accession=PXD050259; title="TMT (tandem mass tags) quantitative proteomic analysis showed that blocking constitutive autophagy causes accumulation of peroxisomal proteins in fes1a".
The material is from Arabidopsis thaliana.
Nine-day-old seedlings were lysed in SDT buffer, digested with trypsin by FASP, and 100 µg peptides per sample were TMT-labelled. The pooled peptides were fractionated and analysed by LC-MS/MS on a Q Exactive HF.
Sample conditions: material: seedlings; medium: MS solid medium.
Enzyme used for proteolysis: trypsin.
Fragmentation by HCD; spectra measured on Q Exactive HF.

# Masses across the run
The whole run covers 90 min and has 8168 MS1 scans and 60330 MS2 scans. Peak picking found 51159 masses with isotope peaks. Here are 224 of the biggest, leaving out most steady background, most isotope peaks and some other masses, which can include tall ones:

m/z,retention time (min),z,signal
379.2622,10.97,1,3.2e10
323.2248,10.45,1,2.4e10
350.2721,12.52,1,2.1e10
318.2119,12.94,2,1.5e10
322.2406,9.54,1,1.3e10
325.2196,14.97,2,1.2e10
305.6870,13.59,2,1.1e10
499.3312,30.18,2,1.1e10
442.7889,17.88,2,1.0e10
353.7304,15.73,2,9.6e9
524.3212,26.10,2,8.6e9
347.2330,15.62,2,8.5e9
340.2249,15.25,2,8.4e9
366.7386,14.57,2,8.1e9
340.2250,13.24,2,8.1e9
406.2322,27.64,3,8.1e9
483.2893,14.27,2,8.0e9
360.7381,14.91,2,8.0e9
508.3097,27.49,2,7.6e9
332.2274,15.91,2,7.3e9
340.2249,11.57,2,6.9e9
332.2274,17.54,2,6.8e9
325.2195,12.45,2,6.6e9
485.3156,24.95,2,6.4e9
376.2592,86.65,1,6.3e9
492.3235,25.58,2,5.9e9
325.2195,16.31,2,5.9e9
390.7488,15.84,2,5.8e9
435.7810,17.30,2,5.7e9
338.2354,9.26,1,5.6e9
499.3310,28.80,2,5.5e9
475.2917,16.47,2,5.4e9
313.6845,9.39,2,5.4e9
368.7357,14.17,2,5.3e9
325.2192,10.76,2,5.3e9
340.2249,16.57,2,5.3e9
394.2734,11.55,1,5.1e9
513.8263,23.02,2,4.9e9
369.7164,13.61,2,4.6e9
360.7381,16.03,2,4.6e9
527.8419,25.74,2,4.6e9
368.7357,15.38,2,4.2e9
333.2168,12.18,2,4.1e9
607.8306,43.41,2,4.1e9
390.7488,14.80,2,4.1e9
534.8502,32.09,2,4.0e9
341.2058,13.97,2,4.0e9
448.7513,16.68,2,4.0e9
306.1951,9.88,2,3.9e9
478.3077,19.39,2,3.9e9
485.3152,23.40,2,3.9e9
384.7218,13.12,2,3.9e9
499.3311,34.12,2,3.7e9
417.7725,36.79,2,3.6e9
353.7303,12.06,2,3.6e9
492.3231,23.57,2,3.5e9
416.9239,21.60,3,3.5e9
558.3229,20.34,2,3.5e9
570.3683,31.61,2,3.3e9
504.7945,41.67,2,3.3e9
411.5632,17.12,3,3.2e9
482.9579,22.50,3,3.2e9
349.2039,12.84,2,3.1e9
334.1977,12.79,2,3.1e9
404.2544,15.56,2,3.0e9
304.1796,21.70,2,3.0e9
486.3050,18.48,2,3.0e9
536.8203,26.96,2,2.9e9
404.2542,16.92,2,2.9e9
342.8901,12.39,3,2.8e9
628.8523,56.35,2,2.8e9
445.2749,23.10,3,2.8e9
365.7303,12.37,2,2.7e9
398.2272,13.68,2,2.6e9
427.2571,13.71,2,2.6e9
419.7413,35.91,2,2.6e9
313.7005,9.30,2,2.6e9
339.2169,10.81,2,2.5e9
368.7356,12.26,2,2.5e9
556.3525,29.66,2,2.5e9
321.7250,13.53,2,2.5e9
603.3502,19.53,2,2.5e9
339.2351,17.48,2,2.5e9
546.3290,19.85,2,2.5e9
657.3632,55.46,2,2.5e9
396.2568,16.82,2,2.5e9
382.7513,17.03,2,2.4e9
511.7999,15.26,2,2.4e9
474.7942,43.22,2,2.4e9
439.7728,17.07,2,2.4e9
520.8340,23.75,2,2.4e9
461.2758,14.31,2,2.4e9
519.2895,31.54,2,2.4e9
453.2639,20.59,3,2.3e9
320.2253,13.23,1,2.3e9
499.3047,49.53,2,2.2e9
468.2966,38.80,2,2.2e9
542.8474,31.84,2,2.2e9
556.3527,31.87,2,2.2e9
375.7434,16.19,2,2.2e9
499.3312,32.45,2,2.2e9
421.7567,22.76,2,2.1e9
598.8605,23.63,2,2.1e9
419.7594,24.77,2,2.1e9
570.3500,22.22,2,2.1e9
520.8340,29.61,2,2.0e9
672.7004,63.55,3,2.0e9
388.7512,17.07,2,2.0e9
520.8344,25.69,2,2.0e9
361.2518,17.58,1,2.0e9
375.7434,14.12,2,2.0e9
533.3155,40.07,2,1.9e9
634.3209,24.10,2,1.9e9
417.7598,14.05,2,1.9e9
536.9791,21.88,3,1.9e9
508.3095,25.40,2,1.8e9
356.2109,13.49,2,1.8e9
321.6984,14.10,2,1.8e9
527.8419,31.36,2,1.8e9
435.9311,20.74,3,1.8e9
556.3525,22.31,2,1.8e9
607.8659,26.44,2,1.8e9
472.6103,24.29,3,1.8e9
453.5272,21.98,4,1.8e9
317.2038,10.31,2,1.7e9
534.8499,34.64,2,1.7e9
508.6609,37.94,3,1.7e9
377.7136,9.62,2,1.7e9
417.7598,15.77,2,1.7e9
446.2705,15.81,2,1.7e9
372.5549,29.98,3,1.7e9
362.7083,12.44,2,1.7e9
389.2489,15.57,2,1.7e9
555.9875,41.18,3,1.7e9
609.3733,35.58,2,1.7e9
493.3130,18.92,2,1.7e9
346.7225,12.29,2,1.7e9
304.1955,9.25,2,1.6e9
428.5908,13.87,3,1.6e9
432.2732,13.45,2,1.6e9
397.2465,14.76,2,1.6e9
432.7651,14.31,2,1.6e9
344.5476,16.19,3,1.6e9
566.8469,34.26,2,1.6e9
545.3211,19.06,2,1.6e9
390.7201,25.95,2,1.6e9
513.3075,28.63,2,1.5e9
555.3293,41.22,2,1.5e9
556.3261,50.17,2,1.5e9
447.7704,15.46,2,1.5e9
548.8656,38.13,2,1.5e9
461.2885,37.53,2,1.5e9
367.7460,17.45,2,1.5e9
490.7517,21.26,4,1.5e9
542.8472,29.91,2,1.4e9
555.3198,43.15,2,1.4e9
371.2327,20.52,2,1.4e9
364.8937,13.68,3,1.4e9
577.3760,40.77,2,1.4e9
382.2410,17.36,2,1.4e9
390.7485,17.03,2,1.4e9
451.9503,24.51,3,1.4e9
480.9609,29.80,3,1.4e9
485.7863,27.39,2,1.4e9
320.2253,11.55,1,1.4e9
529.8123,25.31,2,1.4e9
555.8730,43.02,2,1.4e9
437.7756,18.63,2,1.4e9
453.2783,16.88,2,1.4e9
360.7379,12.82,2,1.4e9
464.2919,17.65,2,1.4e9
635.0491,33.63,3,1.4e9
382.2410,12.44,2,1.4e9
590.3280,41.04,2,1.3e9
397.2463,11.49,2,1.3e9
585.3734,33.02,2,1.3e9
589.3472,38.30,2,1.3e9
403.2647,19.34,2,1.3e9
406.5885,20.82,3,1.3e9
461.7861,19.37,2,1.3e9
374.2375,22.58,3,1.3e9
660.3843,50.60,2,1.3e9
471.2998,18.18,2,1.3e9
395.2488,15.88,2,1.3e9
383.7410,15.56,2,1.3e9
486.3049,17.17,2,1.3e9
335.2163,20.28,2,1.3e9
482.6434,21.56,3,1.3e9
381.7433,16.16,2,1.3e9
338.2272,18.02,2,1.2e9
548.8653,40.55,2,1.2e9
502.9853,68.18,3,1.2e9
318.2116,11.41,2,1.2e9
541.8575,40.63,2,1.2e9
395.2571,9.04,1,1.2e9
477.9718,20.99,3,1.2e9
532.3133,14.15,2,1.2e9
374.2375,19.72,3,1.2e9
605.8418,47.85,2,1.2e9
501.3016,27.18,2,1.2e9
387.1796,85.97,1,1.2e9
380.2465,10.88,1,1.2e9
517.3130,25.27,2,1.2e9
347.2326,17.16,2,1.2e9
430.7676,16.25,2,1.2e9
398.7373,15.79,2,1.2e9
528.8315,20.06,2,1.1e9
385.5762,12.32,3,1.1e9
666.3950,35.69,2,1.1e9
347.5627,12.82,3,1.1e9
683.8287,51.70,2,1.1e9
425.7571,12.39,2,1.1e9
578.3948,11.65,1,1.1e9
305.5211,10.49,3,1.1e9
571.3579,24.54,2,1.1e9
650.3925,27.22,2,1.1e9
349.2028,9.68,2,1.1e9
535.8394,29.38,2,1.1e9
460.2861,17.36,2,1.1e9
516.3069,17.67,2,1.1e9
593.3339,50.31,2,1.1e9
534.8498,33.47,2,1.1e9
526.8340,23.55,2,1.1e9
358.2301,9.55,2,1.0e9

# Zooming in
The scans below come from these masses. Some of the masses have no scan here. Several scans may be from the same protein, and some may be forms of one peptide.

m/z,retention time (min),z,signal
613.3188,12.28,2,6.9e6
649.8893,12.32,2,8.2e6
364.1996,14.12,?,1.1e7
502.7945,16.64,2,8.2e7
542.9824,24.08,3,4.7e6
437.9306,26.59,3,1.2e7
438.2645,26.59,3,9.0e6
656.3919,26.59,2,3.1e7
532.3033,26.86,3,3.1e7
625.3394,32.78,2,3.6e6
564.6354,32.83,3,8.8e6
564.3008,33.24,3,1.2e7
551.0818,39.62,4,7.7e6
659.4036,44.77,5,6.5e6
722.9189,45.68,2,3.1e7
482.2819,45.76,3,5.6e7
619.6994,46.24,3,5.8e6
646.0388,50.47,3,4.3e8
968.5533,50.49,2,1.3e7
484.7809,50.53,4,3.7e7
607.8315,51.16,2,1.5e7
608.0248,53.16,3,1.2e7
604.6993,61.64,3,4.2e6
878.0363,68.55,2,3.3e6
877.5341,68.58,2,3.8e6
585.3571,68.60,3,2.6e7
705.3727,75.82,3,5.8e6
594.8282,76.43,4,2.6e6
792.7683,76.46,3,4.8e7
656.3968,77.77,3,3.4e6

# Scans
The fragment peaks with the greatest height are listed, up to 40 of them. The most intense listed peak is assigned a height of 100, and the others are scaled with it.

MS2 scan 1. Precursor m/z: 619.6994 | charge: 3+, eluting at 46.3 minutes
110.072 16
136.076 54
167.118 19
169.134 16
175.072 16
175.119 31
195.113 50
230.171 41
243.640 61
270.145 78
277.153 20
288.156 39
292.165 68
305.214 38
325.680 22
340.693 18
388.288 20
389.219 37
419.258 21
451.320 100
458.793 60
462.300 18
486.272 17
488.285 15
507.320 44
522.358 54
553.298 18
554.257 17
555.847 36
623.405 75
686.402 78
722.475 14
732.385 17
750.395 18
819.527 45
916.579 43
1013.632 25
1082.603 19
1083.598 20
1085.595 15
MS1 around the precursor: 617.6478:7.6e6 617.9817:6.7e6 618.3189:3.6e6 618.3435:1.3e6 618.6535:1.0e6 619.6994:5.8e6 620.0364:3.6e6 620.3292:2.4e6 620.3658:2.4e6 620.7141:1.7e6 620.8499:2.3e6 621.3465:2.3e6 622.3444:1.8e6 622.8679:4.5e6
Matched peaks: 167.118 is internal PP-CO, 175.072 is b2, 195.113 is internal PP, 270.145 is b3-H2O, 288.156 is b3, 292.165 is internal PPP, 305.214 is intact tag, 389.219 is internal PPPP, 451.320 is y1, 458.793 is y6(2+), 486.272 is internal PPPPP, 488.285 is internal PPPPV, 507.320 is y7(2+), 522.358 is y2, 553.298 is b6, 555.847 is y8(2+), 623.405 is y3, 722.475 is y4, 819.527 is y5, 916.579 is y6, 1013.632 is y7
Putative peptide: SSIAPPPPPPPPVTAK(+304.21)
Posterior probability: 99%

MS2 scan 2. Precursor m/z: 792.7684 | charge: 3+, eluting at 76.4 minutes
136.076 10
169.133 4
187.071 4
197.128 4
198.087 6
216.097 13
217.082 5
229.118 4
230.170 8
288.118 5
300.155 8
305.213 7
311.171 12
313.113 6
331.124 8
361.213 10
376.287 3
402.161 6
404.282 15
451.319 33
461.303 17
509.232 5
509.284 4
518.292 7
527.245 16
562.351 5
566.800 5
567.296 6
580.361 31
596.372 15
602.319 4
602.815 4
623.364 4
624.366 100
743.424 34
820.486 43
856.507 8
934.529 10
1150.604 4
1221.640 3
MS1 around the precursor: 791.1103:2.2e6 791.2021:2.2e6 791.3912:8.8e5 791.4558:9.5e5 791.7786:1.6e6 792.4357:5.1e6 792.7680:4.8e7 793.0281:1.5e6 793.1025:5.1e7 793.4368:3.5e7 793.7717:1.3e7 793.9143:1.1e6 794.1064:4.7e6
Matched peaks: 136.076 is imm. Y, 169.133 is internal PV-CO, 187.071 is internal DA, 197.128 is internal PV, 198.087 is internal NT-H2O, 216.097 is internal NT, 217.082 is internal TD, 229.118 is internal LD, 288.118 is internal TDA, 300.155 is internal DAL, 305.213 is intact tag, 311.171 is internal PVN, 313.113 is internal NTD-H2O, 331.124 is internal NTD, 376.287 is a1, 402.161 is internal NTDA, 404.282 is b1, 451.319 is y1, 461.303 is b2, 527.245 is internal PVNTD, 562.351 is y2-H2O, 580.361 is y2, 596.372 is a3, 624.366 is b3, 743.424 is y3, 820.486 is b5, 856.507 is y4, 934.529 is b6, 1150.604 is b8, 1221.640 is b9
Putative peptide: (+304.21)-VGYPVNTDALDALYEK(+304.21)
Posterior probability: 99%

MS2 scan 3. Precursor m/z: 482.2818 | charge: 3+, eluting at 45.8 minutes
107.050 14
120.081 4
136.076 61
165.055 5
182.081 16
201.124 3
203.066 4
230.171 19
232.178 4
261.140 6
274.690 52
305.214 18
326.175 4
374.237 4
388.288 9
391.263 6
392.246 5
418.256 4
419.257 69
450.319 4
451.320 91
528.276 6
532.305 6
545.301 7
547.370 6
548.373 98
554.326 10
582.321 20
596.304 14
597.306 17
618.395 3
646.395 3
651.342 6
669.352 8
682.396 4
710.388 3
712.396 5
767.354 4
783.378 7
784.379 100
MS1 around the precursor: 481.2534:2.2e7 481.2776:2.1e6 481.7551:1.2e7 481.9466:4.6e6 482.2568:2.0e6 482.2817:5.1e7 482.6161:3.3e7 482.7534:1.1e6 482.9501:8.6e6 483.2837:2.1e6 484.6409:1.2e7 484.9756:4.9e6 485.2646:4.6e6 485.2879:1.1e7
Matched peaks: 136.076 is imm. Y, 203.066 is internal SD, 274.690 is y2(2+), 305.214 is intact tag, 391.263 is a1, 419.257 is b1, 451.320 is y1, 548.373 is y2, 554.326 is a2, 582.321 is b2, 651.342 is b3-H2O, 669.352 is b3, 767.354 is b4-NH3, 784.379 is b4
Putative peptide: (+304.21)-NYSDLPK(+304.21)
Posterior probability: 99%

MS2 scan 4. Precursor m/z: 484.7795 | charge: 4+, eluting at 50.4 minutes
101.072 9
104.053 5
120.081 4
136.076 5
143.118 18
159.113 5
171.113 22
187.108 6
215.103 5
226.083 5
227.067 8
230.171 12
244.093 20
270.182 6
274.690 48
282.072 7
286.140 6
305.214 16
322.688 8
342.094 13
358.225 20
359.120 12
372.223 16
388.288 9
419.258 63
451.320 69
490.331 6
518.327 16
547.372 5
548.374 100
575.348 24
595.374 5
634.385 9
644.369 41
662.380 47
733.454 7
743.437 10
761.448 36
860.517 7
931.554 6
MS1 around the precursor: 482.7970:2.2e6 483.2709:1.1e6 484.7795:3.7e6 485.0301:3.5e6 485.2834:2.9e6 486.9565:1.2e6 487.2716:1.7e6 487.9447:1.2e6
Matched peaks: 101.072 is imm. Q, 143.118 is internal VA-CO, 159.113 is internal SV-CO, 171.113 is internal VA, 187.108 is internal SV, 215.103 is internal VD, 244.093 is internal DQ, 270.182 is internal VVA, 274.690 is y2(2+), 286.140 is internal AVD, 305.214 is intact tag, 359.120 is internal DQD, 419.258 is b1, 451.320 is y1, 490.331 is a2, 518.327 is b2, 548.374 is y2, 575.348 is b3, 634.385 is a4, 644.369 is b4-H2O, 662.380 is b4, 733.454 is a5, 743.437 is b5-H2O, 761.448 is b5, 860.517 is b6, 931.554 is b7
Putative peptide: (+304.21)-NVGSVVAVDQDPK(+304.21)
Posterior probability: 99%

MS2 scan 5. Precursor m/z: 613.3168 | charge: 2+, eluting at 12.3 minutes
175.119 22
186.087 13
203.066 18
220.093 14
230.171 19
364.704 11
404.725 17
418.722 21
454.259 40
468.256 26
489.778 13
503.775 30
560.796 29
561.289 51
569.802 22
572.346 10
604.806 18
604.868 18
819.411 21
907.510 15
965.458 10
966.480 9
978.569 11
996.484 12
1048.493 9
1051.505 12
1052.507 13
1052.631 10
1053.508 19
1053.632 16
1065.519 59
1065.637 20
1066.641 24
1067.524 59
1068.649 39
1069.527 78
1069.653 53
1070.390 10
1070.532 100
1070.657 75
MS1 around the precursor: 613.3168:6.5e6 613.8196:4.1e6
Matched peaks: no assignments
Putative peptide: none found

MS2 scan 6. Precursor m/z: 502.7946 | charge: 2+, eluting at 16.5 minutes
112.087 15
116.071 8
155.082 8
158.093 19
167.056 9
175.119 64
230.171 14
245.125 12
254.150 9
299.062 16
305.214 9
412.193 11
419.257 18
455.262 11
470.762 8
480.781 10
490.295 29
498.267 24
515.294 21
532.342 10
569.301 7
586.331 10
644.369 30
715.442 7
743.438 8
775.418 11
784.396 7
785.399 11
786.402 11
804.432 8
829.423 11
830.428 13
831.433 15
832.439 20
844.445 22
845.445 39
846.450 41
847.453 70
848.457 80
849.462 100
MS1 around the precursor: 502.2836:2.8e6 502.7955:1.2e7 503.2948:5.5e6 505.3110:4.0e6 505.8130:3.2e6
Matched peaks: 112.087 is imm. R-NH3, 158.093 is y1-NH3, 175.119 is y1, 245.125 is y2-NH3, 254.150 is internal PGV, 305.214 is intact tag, 419.257 is b1, 490.295 is b2, 498.267 is y5-NH3, 515.294 is y5, 569.301 is y6-NH3, 586.331 is y6, 644.369 is b4, 715.442 is a5, 743.438 is b5
Putative peptide: (+304.21)-NAPGVSR
Posterior probability: 85%

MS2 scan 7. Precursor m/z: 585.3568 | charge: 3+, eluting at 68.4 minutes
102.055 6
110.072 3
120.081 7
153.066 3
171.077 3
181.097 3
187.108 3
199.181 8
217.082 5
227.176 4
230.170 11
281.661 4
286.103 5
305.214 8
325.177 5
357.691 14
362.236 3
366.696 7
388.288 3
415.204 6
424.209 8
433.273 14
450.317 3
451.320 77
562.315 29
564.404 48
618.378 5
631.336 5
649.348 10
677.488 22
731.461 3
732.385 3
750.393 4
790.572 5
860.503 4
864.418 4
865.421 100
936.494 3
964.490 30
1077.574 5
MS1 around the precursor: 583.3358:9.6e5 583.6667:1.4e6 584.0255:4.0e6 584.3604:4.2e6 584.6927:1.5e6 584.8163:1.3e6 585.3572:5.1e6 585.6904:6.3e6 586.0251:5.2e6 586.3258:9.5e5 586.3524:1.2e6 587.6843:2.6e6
Matched peaks: 102.055 is imm. E, 199.181 is internal IL-CO, 217.082 is internal ES, 227.176 is internal IL, 305.214 is intact tag, 362.236 is b1, 433.273 is b2, 451.320 is y1, 562.315 is b3, 564.404 is y2, 631.336 is b4-H2O, 649.348 is b4, 677.488 is y3, 732.385 is b5-H2O, 750.393 is b5, 790.572 is y4, 865.421 is b6, 936.494 is a7, 964.490 is b7, 1077.574 is b8
Putative peptide: (+304.21)-GAESTDVILLK(+304.21)
Posterior probability: 99%

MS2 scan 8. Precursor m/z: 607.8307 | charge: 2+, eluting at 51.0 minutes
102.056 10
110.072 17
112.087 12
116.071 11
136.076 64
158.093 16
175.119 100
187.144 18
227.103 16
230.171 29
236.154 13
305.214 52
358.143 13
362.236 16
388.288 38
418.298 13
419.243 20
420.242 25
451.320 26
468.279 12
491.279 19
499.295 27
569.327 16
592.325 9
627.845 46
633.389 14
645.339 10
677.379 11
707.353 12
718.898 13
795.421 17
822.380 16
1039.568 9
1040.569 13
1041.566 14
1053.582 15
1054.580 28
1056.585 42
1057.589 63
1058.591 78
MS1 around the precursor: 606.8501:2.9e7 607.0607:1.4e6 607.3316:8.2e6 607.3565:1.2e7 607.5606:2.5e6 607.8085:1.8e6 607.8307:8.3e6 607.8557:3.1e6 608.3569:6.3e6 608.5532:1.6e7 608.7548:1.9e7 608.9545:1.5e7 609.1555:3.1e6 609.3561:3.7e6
Matched peaks: 102.056 is imm. E, 112.087 is imm. R-NH3, 136.076 is imm. Y, 158.093 is y1-NH3, 175.119 is y1, 305.214 is intact tag, 358.143 is internal PEM, 419.243 is y3, 468.279 is b1, 569.327 is b2, 645.339 is y5, 795.421 is b4
Putative peptide: (+304.21)-YTPEMLR isolated at M+1
Posterior probability: 95%

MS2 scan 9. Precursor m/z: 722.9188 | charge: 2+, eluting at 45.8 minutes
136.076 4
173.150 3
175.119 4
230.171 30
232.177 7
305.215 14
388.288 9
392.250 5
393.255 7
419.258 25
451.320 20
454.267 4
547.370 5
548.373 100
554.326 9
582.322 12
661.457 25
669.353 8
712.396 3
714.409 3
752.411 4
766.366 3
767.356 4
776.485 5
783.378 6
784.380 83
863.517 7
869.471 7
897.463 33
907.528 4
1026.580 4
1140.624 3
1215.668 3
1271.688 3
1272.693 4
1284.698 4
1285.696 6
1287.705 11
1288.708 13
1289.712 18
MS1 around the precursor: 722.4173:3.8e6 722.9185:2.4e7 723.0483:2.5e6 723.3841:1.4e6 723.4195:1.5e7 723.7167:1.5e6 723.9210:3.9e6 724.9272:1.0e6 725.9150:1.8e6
The same neutral mass as scan 3, in a different charge state and at about the same time. Recurring here: that scan's b1, b2, b3, b4, y1 and y2.
Matched peaks: 136.076 is imm. Y, 305.215 is intact tag, 419.258 is b1, 451.320 is y1, 548.373 is y2, 554.326 is a2, 582.322 is b2, 661.457 is y3, 669.353 is b3, 714.409 is precursor-NH3(2+), 766.366 is b4-H2O, 767.356 is b4-NH3, 776.485 is y4, 784.380 is b4, 863.517 is y5, 869.471 is a5, 897.463 is b5, 1026.580 is y6
Putative peptide: (+304.21)-NYSDLPK(+304.21)
Posterior probability: 99%

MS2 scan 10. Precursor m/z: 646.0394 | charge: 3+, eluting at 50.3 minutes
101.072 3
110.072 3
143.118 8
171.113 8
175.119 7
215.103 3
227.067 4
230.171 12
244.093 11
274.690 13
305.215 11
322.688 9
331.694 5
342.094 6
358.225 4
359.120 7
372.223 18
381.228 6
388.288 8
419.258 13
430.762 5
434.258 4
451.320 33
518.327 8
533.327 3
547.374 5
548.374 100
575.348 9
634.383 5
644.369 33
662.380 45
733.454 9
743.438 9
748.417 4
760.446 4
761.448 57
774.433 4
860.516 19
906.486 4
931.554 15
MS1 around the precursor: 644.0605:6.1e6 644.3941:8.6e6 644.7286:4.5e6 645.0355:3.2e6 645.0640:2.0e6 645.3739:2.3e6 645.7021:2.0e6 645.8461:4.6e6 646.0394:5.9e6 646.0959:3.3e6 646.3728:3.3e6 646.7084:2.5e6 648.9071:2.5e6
Same neutral mass as scan 4, at another charge and at about the same time. Shared peaks include that scan's b3, b4, b5, b6, b7, y1, y2 and y2(2+).
Matched peaks: 101.072 is imm. Q, 143.118 is internal VA-CO, 171.113 is internal VA, 215.103 is internal VD, 244.093 is internal DQ, 274.690 is y2(2+), 305.215 is intact tag, 359.120 is internal DQD, 419.258 is b1, 451.320 is y1, 518.327 is b2, 548.374 is y2, 575.348 is b3, 634.383 is a4, 644.369 is b4-H2O, 662.380 is b4, 733.454 is a5, 743.438 is b5-H2O, 761.448 is b5, 774.433 is y4-NH3, 860.516 is b6, 906.486 is y5, 931.554 is b7
Putative peptide: (+304.21)-NVGSVVAVDQDPK(+304.21)
Posterior probability: 99%

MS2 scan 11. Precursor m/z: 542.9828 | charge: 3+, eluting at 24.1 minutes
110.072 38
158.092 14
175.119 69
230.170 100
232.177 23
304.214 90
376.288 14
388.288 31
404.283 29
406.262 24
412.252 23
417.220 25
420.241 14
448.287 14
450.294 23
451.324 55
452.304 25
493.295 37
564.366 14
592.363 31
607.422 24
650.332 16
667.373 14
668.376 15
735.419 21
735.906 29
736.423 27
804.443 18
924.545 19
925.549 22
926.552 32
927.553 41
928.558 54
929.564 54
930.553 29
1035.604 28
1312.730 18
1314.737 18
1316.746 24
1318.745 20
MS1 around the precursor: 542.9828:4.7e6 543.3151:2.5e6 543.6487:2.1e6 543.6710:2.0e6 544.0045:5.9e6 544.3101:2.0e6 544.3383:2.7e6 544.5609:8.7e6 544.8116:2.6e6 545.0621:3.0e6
Matched peaks: 158.092 is y1-NH3, 175.119 is y1, 304.214 is y2(2+), 406.262 is b1, 412.252 is y4(2+), 493.295 is b2, 564.366 is a3, 592.363 is b3, 607.422 is y2, 804.443 is b5
Putative peptide: (+304.21)-TSVPDTDK(+304.21)R
Posterior probability: 85%

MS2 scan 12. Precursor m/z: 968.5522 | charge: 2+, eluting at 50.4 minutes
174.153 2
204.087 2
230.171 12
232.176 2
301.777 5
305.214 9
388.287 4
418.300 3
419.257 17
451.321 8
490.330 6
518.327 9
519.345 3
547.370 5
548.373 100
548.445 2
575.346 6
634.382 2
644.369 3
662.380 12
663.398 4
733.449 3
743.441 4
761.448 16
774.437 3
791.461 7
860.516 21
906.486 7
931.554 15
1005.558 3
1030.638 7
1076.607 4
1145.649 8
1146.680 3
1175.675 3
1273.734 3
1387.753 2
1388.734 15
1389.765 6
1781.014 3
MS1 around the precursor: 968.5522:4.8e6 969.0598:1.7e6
The same neutral mass as scan 4, in a different charge state and at about the same time. Shared peaks include scan 4's b2, b3, b4, b5, b6, b7, y1 and y2.
Matched peaks: 305.214 is intact tag, 419.257 is b1, 451.321 is y1, 490.330 is a2, 518.327 is b2, 548.373 is y2, 575.346 is b3, 634.382 is a4, 644.369 is b4-H2O, 662.380 is b4, 663.398 is y3, 733.449 is a5, 743.441 is b5-H2O, 761.448 is b5, 774.437 is y4-NH3, 791.461 is y4, 860.516 is b6, 906.486 is y5, 931.554 is b7, 1005.558 is y6, 1145.649 is b9, 1388.734 is b11
Putative peptide: (+304.21)-NVGSVVAVDQDPK(+304.21)
Posterior probability: 99%

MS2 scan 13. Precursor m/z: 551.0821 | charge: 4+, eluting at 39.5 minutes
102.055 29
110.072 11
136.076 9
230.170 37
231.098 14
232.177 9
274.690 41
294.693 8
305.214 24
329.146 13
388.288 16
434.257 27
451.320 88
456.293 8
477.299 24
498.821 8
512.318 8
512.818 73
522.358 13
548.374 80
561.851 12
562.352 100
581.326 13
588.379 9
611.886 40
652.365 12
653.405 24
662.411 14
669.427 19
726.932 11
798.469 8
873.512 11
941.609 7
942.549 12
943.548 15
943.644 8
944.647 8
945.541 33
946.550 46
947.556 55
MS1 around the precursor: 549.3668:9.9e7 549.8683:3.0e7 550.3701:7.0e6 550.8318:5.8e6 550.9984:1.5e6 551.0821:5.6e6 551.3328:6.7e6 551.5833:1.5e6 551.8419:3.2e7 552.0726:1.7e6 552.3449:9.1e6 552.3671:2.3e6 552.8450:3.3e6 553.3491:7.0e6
Matched peaks: 102.055 is imm. E, 231.098 is internal TE, 274.690 is y2(2+), 305.214 is intact tag, 451.320 is y1, 477.299 is b3(2+), 512.818 is b4(2+), 548.374 is y2, 562.352 is b5(2+), 611.886 is b6(2+), 653.405 is b7-H2O(2+), 662.411 is b7(2+), 726.932 is b8(2+)
Putative peptide: (+304.21)-K(+304.21)SEAVVTEEAPK(+304.21) isolated at M+1
Posterior probability: 99%

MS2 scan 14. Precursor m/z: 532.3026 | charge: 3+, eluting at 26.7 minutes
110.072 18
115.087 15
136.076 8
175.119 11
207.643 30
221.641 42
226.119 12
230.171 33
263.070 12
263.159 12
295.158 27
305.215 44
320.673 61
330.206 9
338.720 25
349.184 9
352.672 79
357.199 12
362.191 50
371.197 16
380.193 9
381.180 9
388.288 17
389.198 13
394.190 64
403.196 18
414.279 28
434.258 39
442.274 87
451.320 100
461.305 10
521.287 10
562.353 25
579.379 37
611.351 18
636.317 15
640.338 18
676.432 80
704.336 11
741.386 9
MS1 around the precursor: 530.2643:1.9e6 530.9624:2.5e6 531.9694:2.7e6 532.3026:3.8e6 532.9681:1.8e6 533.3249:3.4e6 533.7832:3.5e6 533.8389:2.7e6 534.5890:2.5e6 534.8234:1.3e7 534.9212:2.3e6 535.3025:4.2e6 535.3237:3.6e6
Matched peaks: 110.072 is imm. H, 221.641 is b1(2+), 226.119 is internal PQ, 263.070 is internal M(+15.99)D, 295.158 is b2(2+), 305.215 is intact tag, 330.206 is y3-NH3(2+), 338.720 is y3(2+), 352.672 is b3(2+), 394.190 is b4-H2O(2+), 403.196 is b4(2+), 414.279 is a1, 442.274 is b1, 451.320 is y1, 562.353 is y2-NH3, 579.379 is y2, 640.338 is b3-CH4SO, 676.432 is y3, 704.336 is b3, 741.386 is b4-CH4SO
Putative peptide: (+304.21)-HM(+15.99)DTLPQK(+304.21) isolated at M+1
Posterior probability: 99%

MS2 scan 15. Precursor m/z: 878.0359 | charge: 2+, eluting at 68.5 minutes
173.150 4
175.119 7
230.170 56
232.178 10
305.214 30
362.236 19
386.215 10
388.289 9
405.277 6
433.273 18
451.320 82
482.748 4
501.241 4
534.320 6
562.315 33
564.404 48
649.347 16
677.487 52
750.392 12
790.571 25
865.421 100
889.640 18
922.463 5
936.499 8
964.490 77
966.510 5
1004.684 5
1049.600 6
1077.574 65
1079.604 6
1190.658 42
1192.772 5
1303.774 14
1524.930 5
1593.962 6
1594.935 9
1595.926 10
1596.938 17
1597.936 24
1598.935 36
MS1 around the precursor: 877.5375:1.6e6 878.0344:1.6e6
Matched peaks: 305.214 is intact tag, 362.236 is b1, 405.277 is a2, 433.273 is b2, 451.320 is y1, 534.320 is a3, 562.315 is b3, 564.404 is y2, 649.347 is b4, 677.487 is y3, 750.392 is b5, 790.571 is y4, 865.421 is b6, 889.640 is y5, 936.499 is a7, 964.490 is b7, 1077.574 is b8, 1190.658 is b9, 1303.774 is y9-H2O
Putative peptide: (+304.21)-GAESTDVILLK(+304.21) isolated at M+1
Posterior probability: 99%

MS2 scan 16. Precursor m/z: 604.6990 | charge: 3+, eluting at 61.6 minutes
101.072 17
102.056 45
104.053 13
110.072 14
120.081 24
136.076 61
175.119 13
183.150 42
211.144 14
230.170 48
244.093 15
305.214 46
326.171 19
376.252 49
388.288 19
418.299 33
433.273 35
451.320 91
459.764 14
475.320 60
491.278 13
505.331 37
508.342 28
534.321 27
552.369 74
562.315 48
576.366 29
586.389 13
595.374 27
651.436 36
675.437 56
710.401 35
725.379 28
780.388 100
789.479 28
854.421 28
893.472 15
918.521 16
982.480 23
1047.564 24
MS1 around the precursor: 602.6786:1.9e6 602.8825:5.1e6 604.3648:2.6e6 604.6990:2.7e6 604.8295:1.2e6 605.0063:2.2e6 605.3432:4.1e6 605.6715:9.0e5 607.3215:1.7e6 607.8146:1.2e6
Matched peaks: 102.056 is imm. E, 305.214 is intact tag, 418.299 is b1, 451.320 is y1, 505.331 is b2, 552.369 is y2, 586.389 is b3-H2O, 651.436 is y3, 675.437 is b4, 789.479 is b5, 918.521 is b6, 1047.564 is b7
Putative peptide: (+304.21)-LSVANEEIVTK(+304.21) isolated at M+1
Posterior probability: 99%

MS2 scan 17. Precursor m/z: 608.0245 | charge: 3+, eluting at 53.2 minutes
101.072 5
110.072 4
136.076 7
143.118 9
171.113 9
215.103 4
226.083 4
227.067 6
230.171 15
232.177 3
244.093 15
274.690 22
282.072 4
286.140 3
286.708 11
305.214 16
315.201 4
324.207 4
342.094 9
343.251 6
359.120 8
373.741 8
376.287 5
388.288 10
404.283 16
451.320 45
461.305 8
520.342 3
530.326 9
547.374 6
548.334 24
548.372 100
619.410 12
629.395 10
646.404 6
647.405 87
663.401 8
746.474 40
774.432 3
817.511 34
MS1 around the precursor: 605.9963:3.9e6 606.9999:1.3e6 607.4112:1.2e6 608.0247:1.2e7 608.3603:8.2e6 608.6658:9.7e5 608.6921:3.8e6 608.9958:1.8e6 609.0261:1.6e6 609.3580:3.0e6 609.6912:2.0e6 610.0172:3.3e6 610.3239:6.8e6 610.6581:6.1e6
Compared with scan 4, this peptide measures about 114.04 Da lighter. The peaks in common include scan 4's y1, y2 and y2(2+). Shifted by that mass: scan 4's b2 to 404.283 (b1 here), b3 to 461.305 (b2 here), b4 to 548.334 (b3 here), b5 to 647.405 (b4 here), b6 to 746.474 (b5 here).
Matched peaks: 101.072 is imm. Q, 143.118 is internal VA-CO, 171.113 is internal VA, 215.103 is internal VD, 244.093 is internal DQ, 274.690 is y2(2+), 286.140 is internal AVD, 305.214 is intact tag, 359.120 is internal DQD, 376.287 is a1, 404.283 is b1, 451.320 is y1, 461.305 is b2, 520.342 is a3, 530.326 is b3-H2O, 548.334 is b3, 548.372 is y2, 619.410 is a4, 629.395 is b4-H2O, 647.405 is b4, 663.401 is y3, 746.474 is b5, 774.432 is y4-NH3, 817.511 is b6
Putative peptide: (+304.21)-VGSVVAVDQDPK(+304.21)
Posterior probability: 99%

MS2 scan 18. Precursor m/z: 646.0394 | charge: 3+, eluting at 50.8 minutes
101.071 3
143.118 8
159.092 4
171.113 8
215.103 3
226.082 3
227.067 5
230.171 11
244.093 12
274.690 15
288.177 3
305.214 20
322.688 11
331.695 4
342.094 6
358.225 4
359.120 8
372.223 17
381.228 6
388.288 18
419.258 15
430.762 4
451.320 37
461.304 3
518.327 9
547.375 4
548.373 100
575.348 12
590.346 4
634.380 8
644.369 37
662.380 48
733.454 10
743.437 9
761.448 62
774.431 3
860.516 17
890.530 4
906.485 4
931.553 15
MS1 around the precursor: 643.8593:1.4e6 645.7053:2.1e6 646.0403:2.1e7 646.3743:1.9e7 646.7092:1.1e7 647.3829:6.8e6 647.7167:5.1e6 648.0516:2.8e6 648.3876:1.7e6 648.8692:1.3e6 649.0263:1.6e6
Same precursor as scan 10. Recurring here: scan 10's b4, b5, b6, b7, y1, y2, y2(2+) and y5.
Matched peaks: 101.071 is imm. Q, 143.118 is internal VA-CO, 171.113 is internal VA, 215.103 is internal VD, 244.093 is internal DQ, 274.690 is y2(2+), 305.214 is intact tag, 359.120 is internal DQD, 419.258 is b1, 451.320 is y1, 518.327 is b2, 548.373 is y2, 575.348 is b3, 634.380 is a4, 644.369 is b4-H2O, 662.380 is b4, 733.454 is a5, 743.437 is b5-H2O, 761.448 is b5, 774.431 is y4-NH3, 860.516 is b6, 906.485 is y5, 931.553 is b7
Putative peptide: (+304.21)-NVGSVVAVDQDPK(+304.21)
Posterior probability: 99%

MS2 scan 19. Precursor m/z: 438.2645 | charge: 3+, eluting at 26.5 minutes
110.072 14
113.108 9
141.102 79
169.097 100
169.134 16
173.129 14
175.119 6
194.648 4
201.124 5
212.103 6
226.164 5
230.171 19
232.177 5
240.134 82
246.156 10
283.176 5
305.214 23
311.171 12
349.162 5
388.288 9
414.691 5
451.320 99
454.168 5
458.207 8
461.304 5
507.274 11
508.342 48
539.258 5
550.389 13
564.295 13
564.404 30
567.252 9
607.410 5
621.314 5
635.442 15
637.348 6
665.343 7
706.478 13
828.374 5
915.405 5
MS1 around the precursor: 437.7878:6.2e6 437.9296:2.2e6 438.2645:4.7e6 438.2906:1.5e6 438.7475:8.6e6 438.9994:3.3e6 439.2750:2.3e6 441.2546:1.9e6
Matched peaks: 226.164 is y1(2+), 305.214 is intact tag, 451.320 is y1, 507.274 is b2, 550.389 is y2, 564.295 is b3, 637.348 is a4, 665.343 is b4
Putative peptide: (+304.21)-SDGTPVK(+304.21) isolated at M+1
Posterior probability: 98%

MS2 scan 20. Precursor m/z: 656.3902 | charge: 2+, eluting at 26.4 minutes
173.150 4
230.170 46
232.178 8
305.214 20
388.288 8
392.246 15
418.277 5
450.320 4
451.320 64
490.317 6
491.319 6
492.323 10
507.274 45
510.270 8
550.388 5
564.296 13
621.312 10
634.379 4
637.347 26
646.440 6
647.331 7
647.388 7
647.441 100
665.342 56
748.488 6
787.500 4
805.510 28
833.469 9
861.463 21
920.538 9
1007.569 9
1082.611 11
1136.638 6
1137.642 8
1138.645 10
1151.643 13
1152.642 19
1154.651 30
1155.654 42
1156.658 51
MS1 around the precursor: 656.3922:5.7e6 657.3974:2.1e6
Matched peaks: 305.214 is intact tag, 392.246 is b1, 451.320 is y1, 507.274 is b2, 550.388 is y2, 564.296 is b3, 637.347 is a4, 647.331 is b4-H2O, 647.388 is precursor-H2O(2+), 647.441 is y3, 665.342 is b4, 748.488 is y4, 787.500 is y5-H2O, 805.510 is y5, 833.469 is a6, 861.463 is b6, 920.538 is y6
Putative peptide: (+304.21)-SDGTPVK(+304.21)
Posterior probability: 99%

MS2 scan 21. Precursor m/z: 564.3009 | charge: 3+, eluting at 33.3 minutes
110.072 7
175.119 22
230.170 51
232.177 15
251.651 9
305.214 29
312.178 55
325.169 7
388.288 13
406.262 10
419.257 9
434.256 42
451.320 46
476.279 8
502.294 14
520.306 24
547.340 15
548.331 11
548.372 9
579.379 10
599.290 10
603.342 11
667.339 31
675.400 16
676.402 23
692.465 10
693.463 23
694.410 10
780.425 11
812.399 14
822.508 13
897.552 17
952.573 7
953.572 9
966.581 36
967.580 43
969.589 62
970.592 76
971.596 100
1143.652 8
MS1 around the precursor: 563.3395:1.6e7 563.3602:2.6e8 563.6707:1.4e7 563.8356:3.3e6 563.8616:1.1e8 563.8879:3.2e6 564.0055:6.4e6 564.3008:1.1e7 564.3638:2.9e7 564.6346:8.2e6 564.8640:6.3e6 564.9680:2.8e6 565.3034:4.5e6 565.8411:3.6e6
Matched peaks: 110.072 is imm. H, 175.119 is y1, 305.214 is intact tag, 312.178 is y2, 419.257 is b1, 502.294 is b2-H2O, 520.306 is b2, 599.290 is y5, 603.342 is b3-CH4SO, 667.339 is b3, 780.425 is b4, 812.399 is y7
Putative peptide: (+304.21)-NTM(+15.99)LVNVTADHR
Posterior probability: 99%

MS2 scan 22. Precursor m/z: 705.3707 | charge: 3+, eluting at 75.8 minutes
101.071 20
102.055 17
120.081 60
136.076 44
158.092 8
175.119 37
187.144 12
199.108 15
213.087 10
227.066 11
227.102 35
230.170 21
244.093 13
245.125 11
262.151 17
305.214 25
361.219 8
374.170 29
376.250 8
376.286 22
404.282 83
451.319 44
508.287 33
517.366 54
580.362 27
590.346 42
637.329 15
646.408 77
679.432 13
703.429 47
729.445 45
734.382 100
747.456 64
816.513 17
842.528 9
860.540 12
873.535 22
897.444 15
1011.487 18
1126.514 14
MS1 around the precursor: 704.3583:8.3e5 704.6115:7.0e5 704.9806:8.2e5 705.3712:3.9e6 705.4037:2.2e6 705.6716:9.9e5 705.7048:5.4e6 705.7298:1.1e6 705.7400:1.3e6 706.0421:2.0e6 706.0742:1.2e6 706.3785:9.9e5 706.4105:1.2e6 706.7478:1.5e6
Matched peaks: 101.071 is imm. Q, 102.055 is imm. E, 120.081 is imm. F, 136.076 is imm. Y, 158.092 is y1-NH3, 175.119 is y1, 199.108 is internal PE-CO, 227.102 is internal PE, 244.093 is internal QD, 245.125 is y2-NH3, 262.151 is y2, 305.214 is intact tag, 361.219 is y3, 374.170 is internal PEF, 376.286 is a1, 404.282 is b1, 508.287 is y4, 517.366 is b2, 637.329 is y5, 646.408 is b3, 729.445 is b4-H2O, 734.382 is y6, 747.456 is b4, 842.528 is b5-H2O, 860.540 is b5, 897.444 is y7, 1011.487 is y8, 1126.514 is y9
Putative peptide: (+304.21)-VIETLQDNYPEFVSR
Posterior probability: 90%

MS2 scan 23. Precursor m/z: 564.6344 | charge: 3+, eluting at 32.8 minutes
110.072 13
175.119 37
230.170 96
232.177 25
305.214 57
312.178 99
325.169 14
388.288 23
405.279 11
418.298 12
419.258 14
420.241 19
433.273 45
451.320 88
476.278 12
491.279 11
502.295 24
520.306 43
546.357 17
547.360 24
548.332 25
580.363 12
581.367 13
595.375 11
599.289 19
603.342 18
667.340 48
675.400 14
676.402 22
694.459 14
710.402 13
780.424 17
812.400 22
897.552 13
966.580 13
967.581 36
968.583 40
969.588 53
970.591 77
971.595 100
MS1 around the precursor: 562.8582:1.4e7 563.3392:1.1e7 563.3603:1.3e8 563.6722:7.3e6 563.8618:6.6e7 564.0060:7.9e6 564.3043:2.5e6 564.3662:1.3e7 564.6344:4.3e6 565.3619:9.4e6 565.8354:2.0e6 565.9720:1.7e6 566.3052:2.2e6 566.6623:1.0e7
Matched peaks: 110.072 is imm. H, 175.119 is y1, 305.214 is intact tag, 312.178 is y2, 419.258 is b1, 502.295 is b2-H2O, 520.306 is b2, 599.289 is y5, 603.342 is b3-CH4SO, 667.340 is b3, 780.424 is b4, 812.400 is y7
Putative peptide: (+304.21)-NTM(+15.99)LVNVTADHR isolated at M+1
Posterior probability: 99%

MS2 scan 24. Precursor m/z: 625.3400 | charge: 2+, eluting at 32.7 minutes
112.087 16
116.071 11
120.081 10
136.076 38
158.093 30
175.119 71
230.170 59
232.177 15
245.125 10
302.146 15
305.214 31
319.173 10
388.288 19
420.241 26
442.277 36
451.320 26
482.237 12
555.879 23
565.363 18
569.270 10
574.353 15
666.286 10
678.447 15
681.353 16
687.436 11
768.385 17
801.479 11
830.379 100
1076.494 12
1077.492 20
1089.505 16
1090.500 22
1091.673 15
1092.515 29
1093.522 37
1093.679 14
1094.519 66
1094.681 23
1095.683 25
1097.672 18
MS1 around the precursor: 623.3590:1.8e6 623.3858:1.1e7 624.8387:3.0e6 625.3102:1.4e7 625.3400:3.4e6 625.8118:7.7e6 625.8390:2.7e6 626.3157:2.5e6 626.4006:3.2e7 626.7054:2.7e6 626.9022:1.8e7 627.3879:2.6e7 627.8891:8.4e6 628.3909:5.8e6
Matched peaks: 112.087 is imm. R-NH3, 158.093 is y1-NH3, 175.119 is y1, 305.214 is intact tag, 442.277 is y4
Putative peptide: (+304.21)-MGANEGPIR isolated at M+1
Posterior probability: 55%

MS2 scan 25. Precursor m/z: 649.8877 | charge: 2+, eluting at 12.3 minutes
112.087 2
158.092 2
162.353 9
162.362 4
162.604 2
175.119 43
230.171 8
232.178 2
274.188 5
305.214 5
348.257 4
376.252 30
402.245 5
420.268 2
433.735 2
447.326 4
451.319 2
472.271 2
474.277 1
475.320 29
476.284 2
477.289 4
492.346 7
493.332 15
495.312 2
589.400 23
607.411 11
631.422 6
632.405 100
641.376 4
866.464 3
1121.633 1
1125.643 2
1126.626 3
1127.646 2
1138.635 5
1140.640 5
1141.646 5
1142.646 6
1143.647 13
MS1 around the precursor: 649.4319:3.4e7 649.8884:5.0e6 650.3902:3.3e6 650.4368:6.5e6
Matched peaks: no assignments
Putative peptide: unidentified

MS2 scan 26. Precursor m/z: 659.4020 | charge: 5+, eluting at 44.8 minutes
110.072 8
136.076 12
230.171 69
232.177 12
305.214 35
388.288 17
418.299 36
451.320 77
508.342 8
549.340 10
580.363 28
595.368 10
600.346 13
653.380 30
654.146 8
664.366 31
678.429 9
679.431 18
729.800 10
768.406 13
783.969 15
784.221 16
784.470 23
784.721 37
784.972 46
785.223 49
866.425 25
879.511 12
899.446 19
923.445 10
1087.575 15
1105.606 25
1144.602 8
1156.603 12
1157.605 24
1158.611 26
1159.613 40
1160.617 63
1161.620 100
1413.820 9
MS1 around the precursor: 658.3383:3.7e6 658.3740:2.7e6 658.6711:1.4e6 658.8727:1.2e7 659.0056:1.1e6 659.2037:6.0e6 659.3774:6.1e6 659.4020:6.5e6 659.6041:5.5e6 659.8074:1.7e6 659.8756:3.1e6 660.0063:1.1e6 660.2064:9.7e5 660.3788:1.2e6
Matched peaks: 305.214 is intact tag, 451.320 is y1, 580.363 is y2, 679.431 is y3, 729.800 is b8(3+), 879.511 is y5, 1105.606 is y7
Putative peptide: (+304.21)-EK(+304.21)K(+304.21)EEVVK(+304.21)PEAEVEK(+304.21) isolated at M+1
Posterior probability: 90%

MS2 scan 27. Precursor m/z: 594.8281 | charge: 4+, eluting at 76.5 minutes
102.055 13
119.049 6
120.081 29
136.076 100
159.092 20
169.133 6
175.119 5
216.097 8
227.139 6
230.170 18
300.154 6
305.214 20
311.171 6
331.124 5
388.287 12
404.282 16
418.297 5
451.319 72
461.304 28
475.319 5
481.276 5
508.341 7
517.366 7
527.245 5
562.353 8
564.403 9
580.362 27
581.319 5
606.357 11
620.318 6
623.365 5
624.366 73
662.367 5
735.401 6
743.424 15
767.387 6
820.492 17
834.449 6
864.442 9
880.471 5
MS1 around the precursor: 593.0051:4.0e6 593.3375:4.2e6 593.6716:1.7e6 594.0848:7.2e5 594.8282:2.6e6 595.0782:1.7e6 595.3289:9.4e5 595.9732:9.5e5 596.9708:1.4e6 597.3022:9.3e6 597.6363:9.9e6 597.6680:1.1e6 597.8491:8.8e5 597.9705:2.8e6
The same neutral mass as scan 2, in a different charge state and at about the same time. The peaks in common include that scan's b1, b2, b3, b5, y1, y2 and y3.
Matched peaks: 102.055 is imm. E, 136.076 is imm. Y, 216.097 is internal NT, 300.154 is internal DAL, 305.214 is intact tag, 311.171 is internal PVN, 331.124 is internal NTD, 404.282 is b1, 451.319 is y1, 461.304 is b2, 527.245 is internal PVNTD, 562.353 is y2-H2O, 580.362 is y2, 606.357 is b3-H2O, 624.366 is b3, 743.424 is y3, 820.492 is b5
Putative peptide: (+304.21)-VGYPVNTDALDALYEK(+304.21)
Posterior probability: 90%

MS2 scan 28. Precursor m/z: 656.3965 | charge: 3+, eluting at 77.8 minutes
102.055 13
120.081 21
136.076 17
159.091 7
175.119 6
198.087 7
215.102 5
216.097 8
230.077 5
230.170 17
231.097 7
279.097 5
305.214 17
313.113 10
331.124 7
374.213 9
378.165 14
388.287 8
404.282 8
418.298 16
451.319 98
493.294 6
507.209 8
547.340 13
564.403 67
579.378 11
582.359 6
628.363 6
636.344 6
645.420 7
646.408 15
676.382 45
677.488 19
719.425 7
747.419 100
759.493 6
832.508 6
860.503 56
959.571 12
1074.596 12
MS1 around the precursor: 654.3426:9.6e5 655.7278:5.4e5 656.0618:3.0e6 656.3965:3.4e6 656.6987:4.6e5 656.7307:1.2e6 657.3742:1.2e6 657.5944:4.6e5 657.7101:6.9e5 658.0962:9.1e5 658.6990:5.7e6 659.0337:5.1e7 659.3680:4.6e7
Matched peaks: 102.055 is imm. E, 198.087 is internal NT-H2O, 215.102 is internal VD, 216.097 is internal NT, 230.077 is internal DN, 305.214 is intact tag, 313.113 is internal DNT-H2O, 331.124 is internal DNT, 418.298 is b1, 451.319 is y1, 547.340 is b2, 564.403 is y2, 676.382 is b3, 677.488 is y3, 719.425 is a4, 747.419 is b4, 832.508 is a5, 860.503 is b5, 959.571 is b6, 1074.596 is b7
Putative peptide: (+304.21)-LEEAIVDNTLLK(+304.21) isolated at M+1
Posterior probability: 99%

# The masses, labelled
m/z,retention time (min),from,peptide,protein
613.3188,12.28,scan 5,no label,-
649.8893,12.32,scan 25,no label,-
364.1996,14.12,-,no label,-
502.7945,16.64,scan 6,(+304.21)-NAPGVSR,PATL4
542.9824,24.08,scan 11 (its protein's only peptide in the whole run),(+304.21)-TSVPDTDK(+304.21)R,srm102 (rests on one peptide)
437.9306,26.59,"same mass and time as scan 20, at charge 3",(+304.21)-SDGTPVK(+304.21),PURA
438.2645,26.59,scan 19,(+304.21)-SDGTPVK(+304.21) isolated at M+1,PURA
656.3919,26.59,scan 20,(+304.21)-SDGTPVK(+304.21),PURA
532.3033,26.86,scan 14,(+304.21)-HM(+15.99)DTLPQK(+304.21) isolated at M+1,PURA
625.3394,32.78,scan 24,(+304.21)-MGANEGPIR isolated at M+1 (uncertain),"PATL4, if the peptide is right"
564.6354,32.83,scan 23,(+304.21)-NTM(+15.99)LVNVTADHR isolated at M+1,LTA2
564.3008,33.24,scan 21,(+304.21)-NTM(+15.99)LVNVTADHR,LTA2
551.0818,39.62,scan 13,(+304.21)-K(+304.21)SEAVVTEEAPK(+304.21) isolated at M+1,PATL4
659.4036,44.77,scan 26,(+304.21)-EK(+304.21)K(+304.21)EEVVK(+304.21)PEAEVEK(+304.21) isolated at M+1,PATL4
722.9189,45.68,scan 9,(+304.21)-NYSDLPK(+304.21),PURA
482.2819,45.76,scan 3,(+304.21)-NYSDLPK(+304.21),PURA
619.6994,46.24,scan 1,SSIAPPPPPPPPVTAK(+304.21),LTA2
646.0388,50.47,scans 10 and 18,(+304.21)-NVGSVVAVDQDPK(+304.21),PSAE1 (or a close relative)
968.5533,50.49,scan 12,(+304.21)-NVGSVVAVDQDPK(+304.21),PSAE1 (or a close relative)
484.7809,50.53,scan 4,(+304.21)-NVGSVVAVDQDPK(+304.21),PSAE1 (or a close relative)
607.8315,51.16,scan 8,(+304.21)-YTPEMLR isolated at M+1,PURA
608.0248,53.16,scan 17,(+304.21)-VGSVVAVDQDPK(+304.21),PSAE1 (or a close relative)
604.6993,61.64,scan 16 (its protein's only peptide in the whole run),(+304.21)-LSVANEEIVTK(+304.21) isolated at M+1,FPP6 (rests on one peptide)
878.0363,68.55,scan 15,(+304.21)-GAESTDVILLK(+304.21) isolated at M+1,PATL4
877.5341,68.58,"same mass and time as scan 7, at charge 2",(+304.21)-GAESTDVILLK(+304.21),PATL4
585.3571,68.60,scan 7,(+304.21)-GAESTDVILLK(+304.21),PATL4
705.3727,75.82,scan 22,(+304.21)-VIETLQDNYPEFVSR,PATL4
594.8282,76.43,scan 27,(+304.21)-VGYPVNTDALDALYEK(+304.21),LTA2
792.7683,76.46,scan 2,(+304.21)-VGYPVNTDALDALYEK(+304.21),LTA2
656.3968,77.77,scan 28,(+304.21)-LEEAIVDNTLLK(+304.21) isolated at M+1,PATL4

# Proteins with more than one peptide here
- Scans 1, 2, 21, 23 and 27: 3 peptides of Dihydrolipoyllysine-residue acetyltransferase component 4 of pyruvate dehydrogenase complex, chloroplastic (LTA2, Q9SQI8). These scans cover residues 231-246, 286-301 and 443-454 of its 480 residues.
- Scans 3, 8, 9, 14, 19 and 20: 4 peptides of Adenylosuccinate synthetase, chloroplastic (PURA, Q96529). These scans cover residues 219-226, 243-249, 415-421 and 452-458 of its 490 residues.
- Scans 4, 10, 12, 17 and 18: 2 peptides of Photosystem I reaction center subunit IV A, chloroplastic (PSAE1, Q9S831). These scans cover residues 99-111 of its 143 residues. Each could also come from a close relative.
- Scans 6, 7, 13, 15, 22, 26 and 28: 6 peptides of Patellin-4 (PATL4, Q94C59). These scans cover residues 79-90, 101-115, 130-141, 215-225, 336-342 and 352-366 of its 540 residues. Scan 24 may belong here too.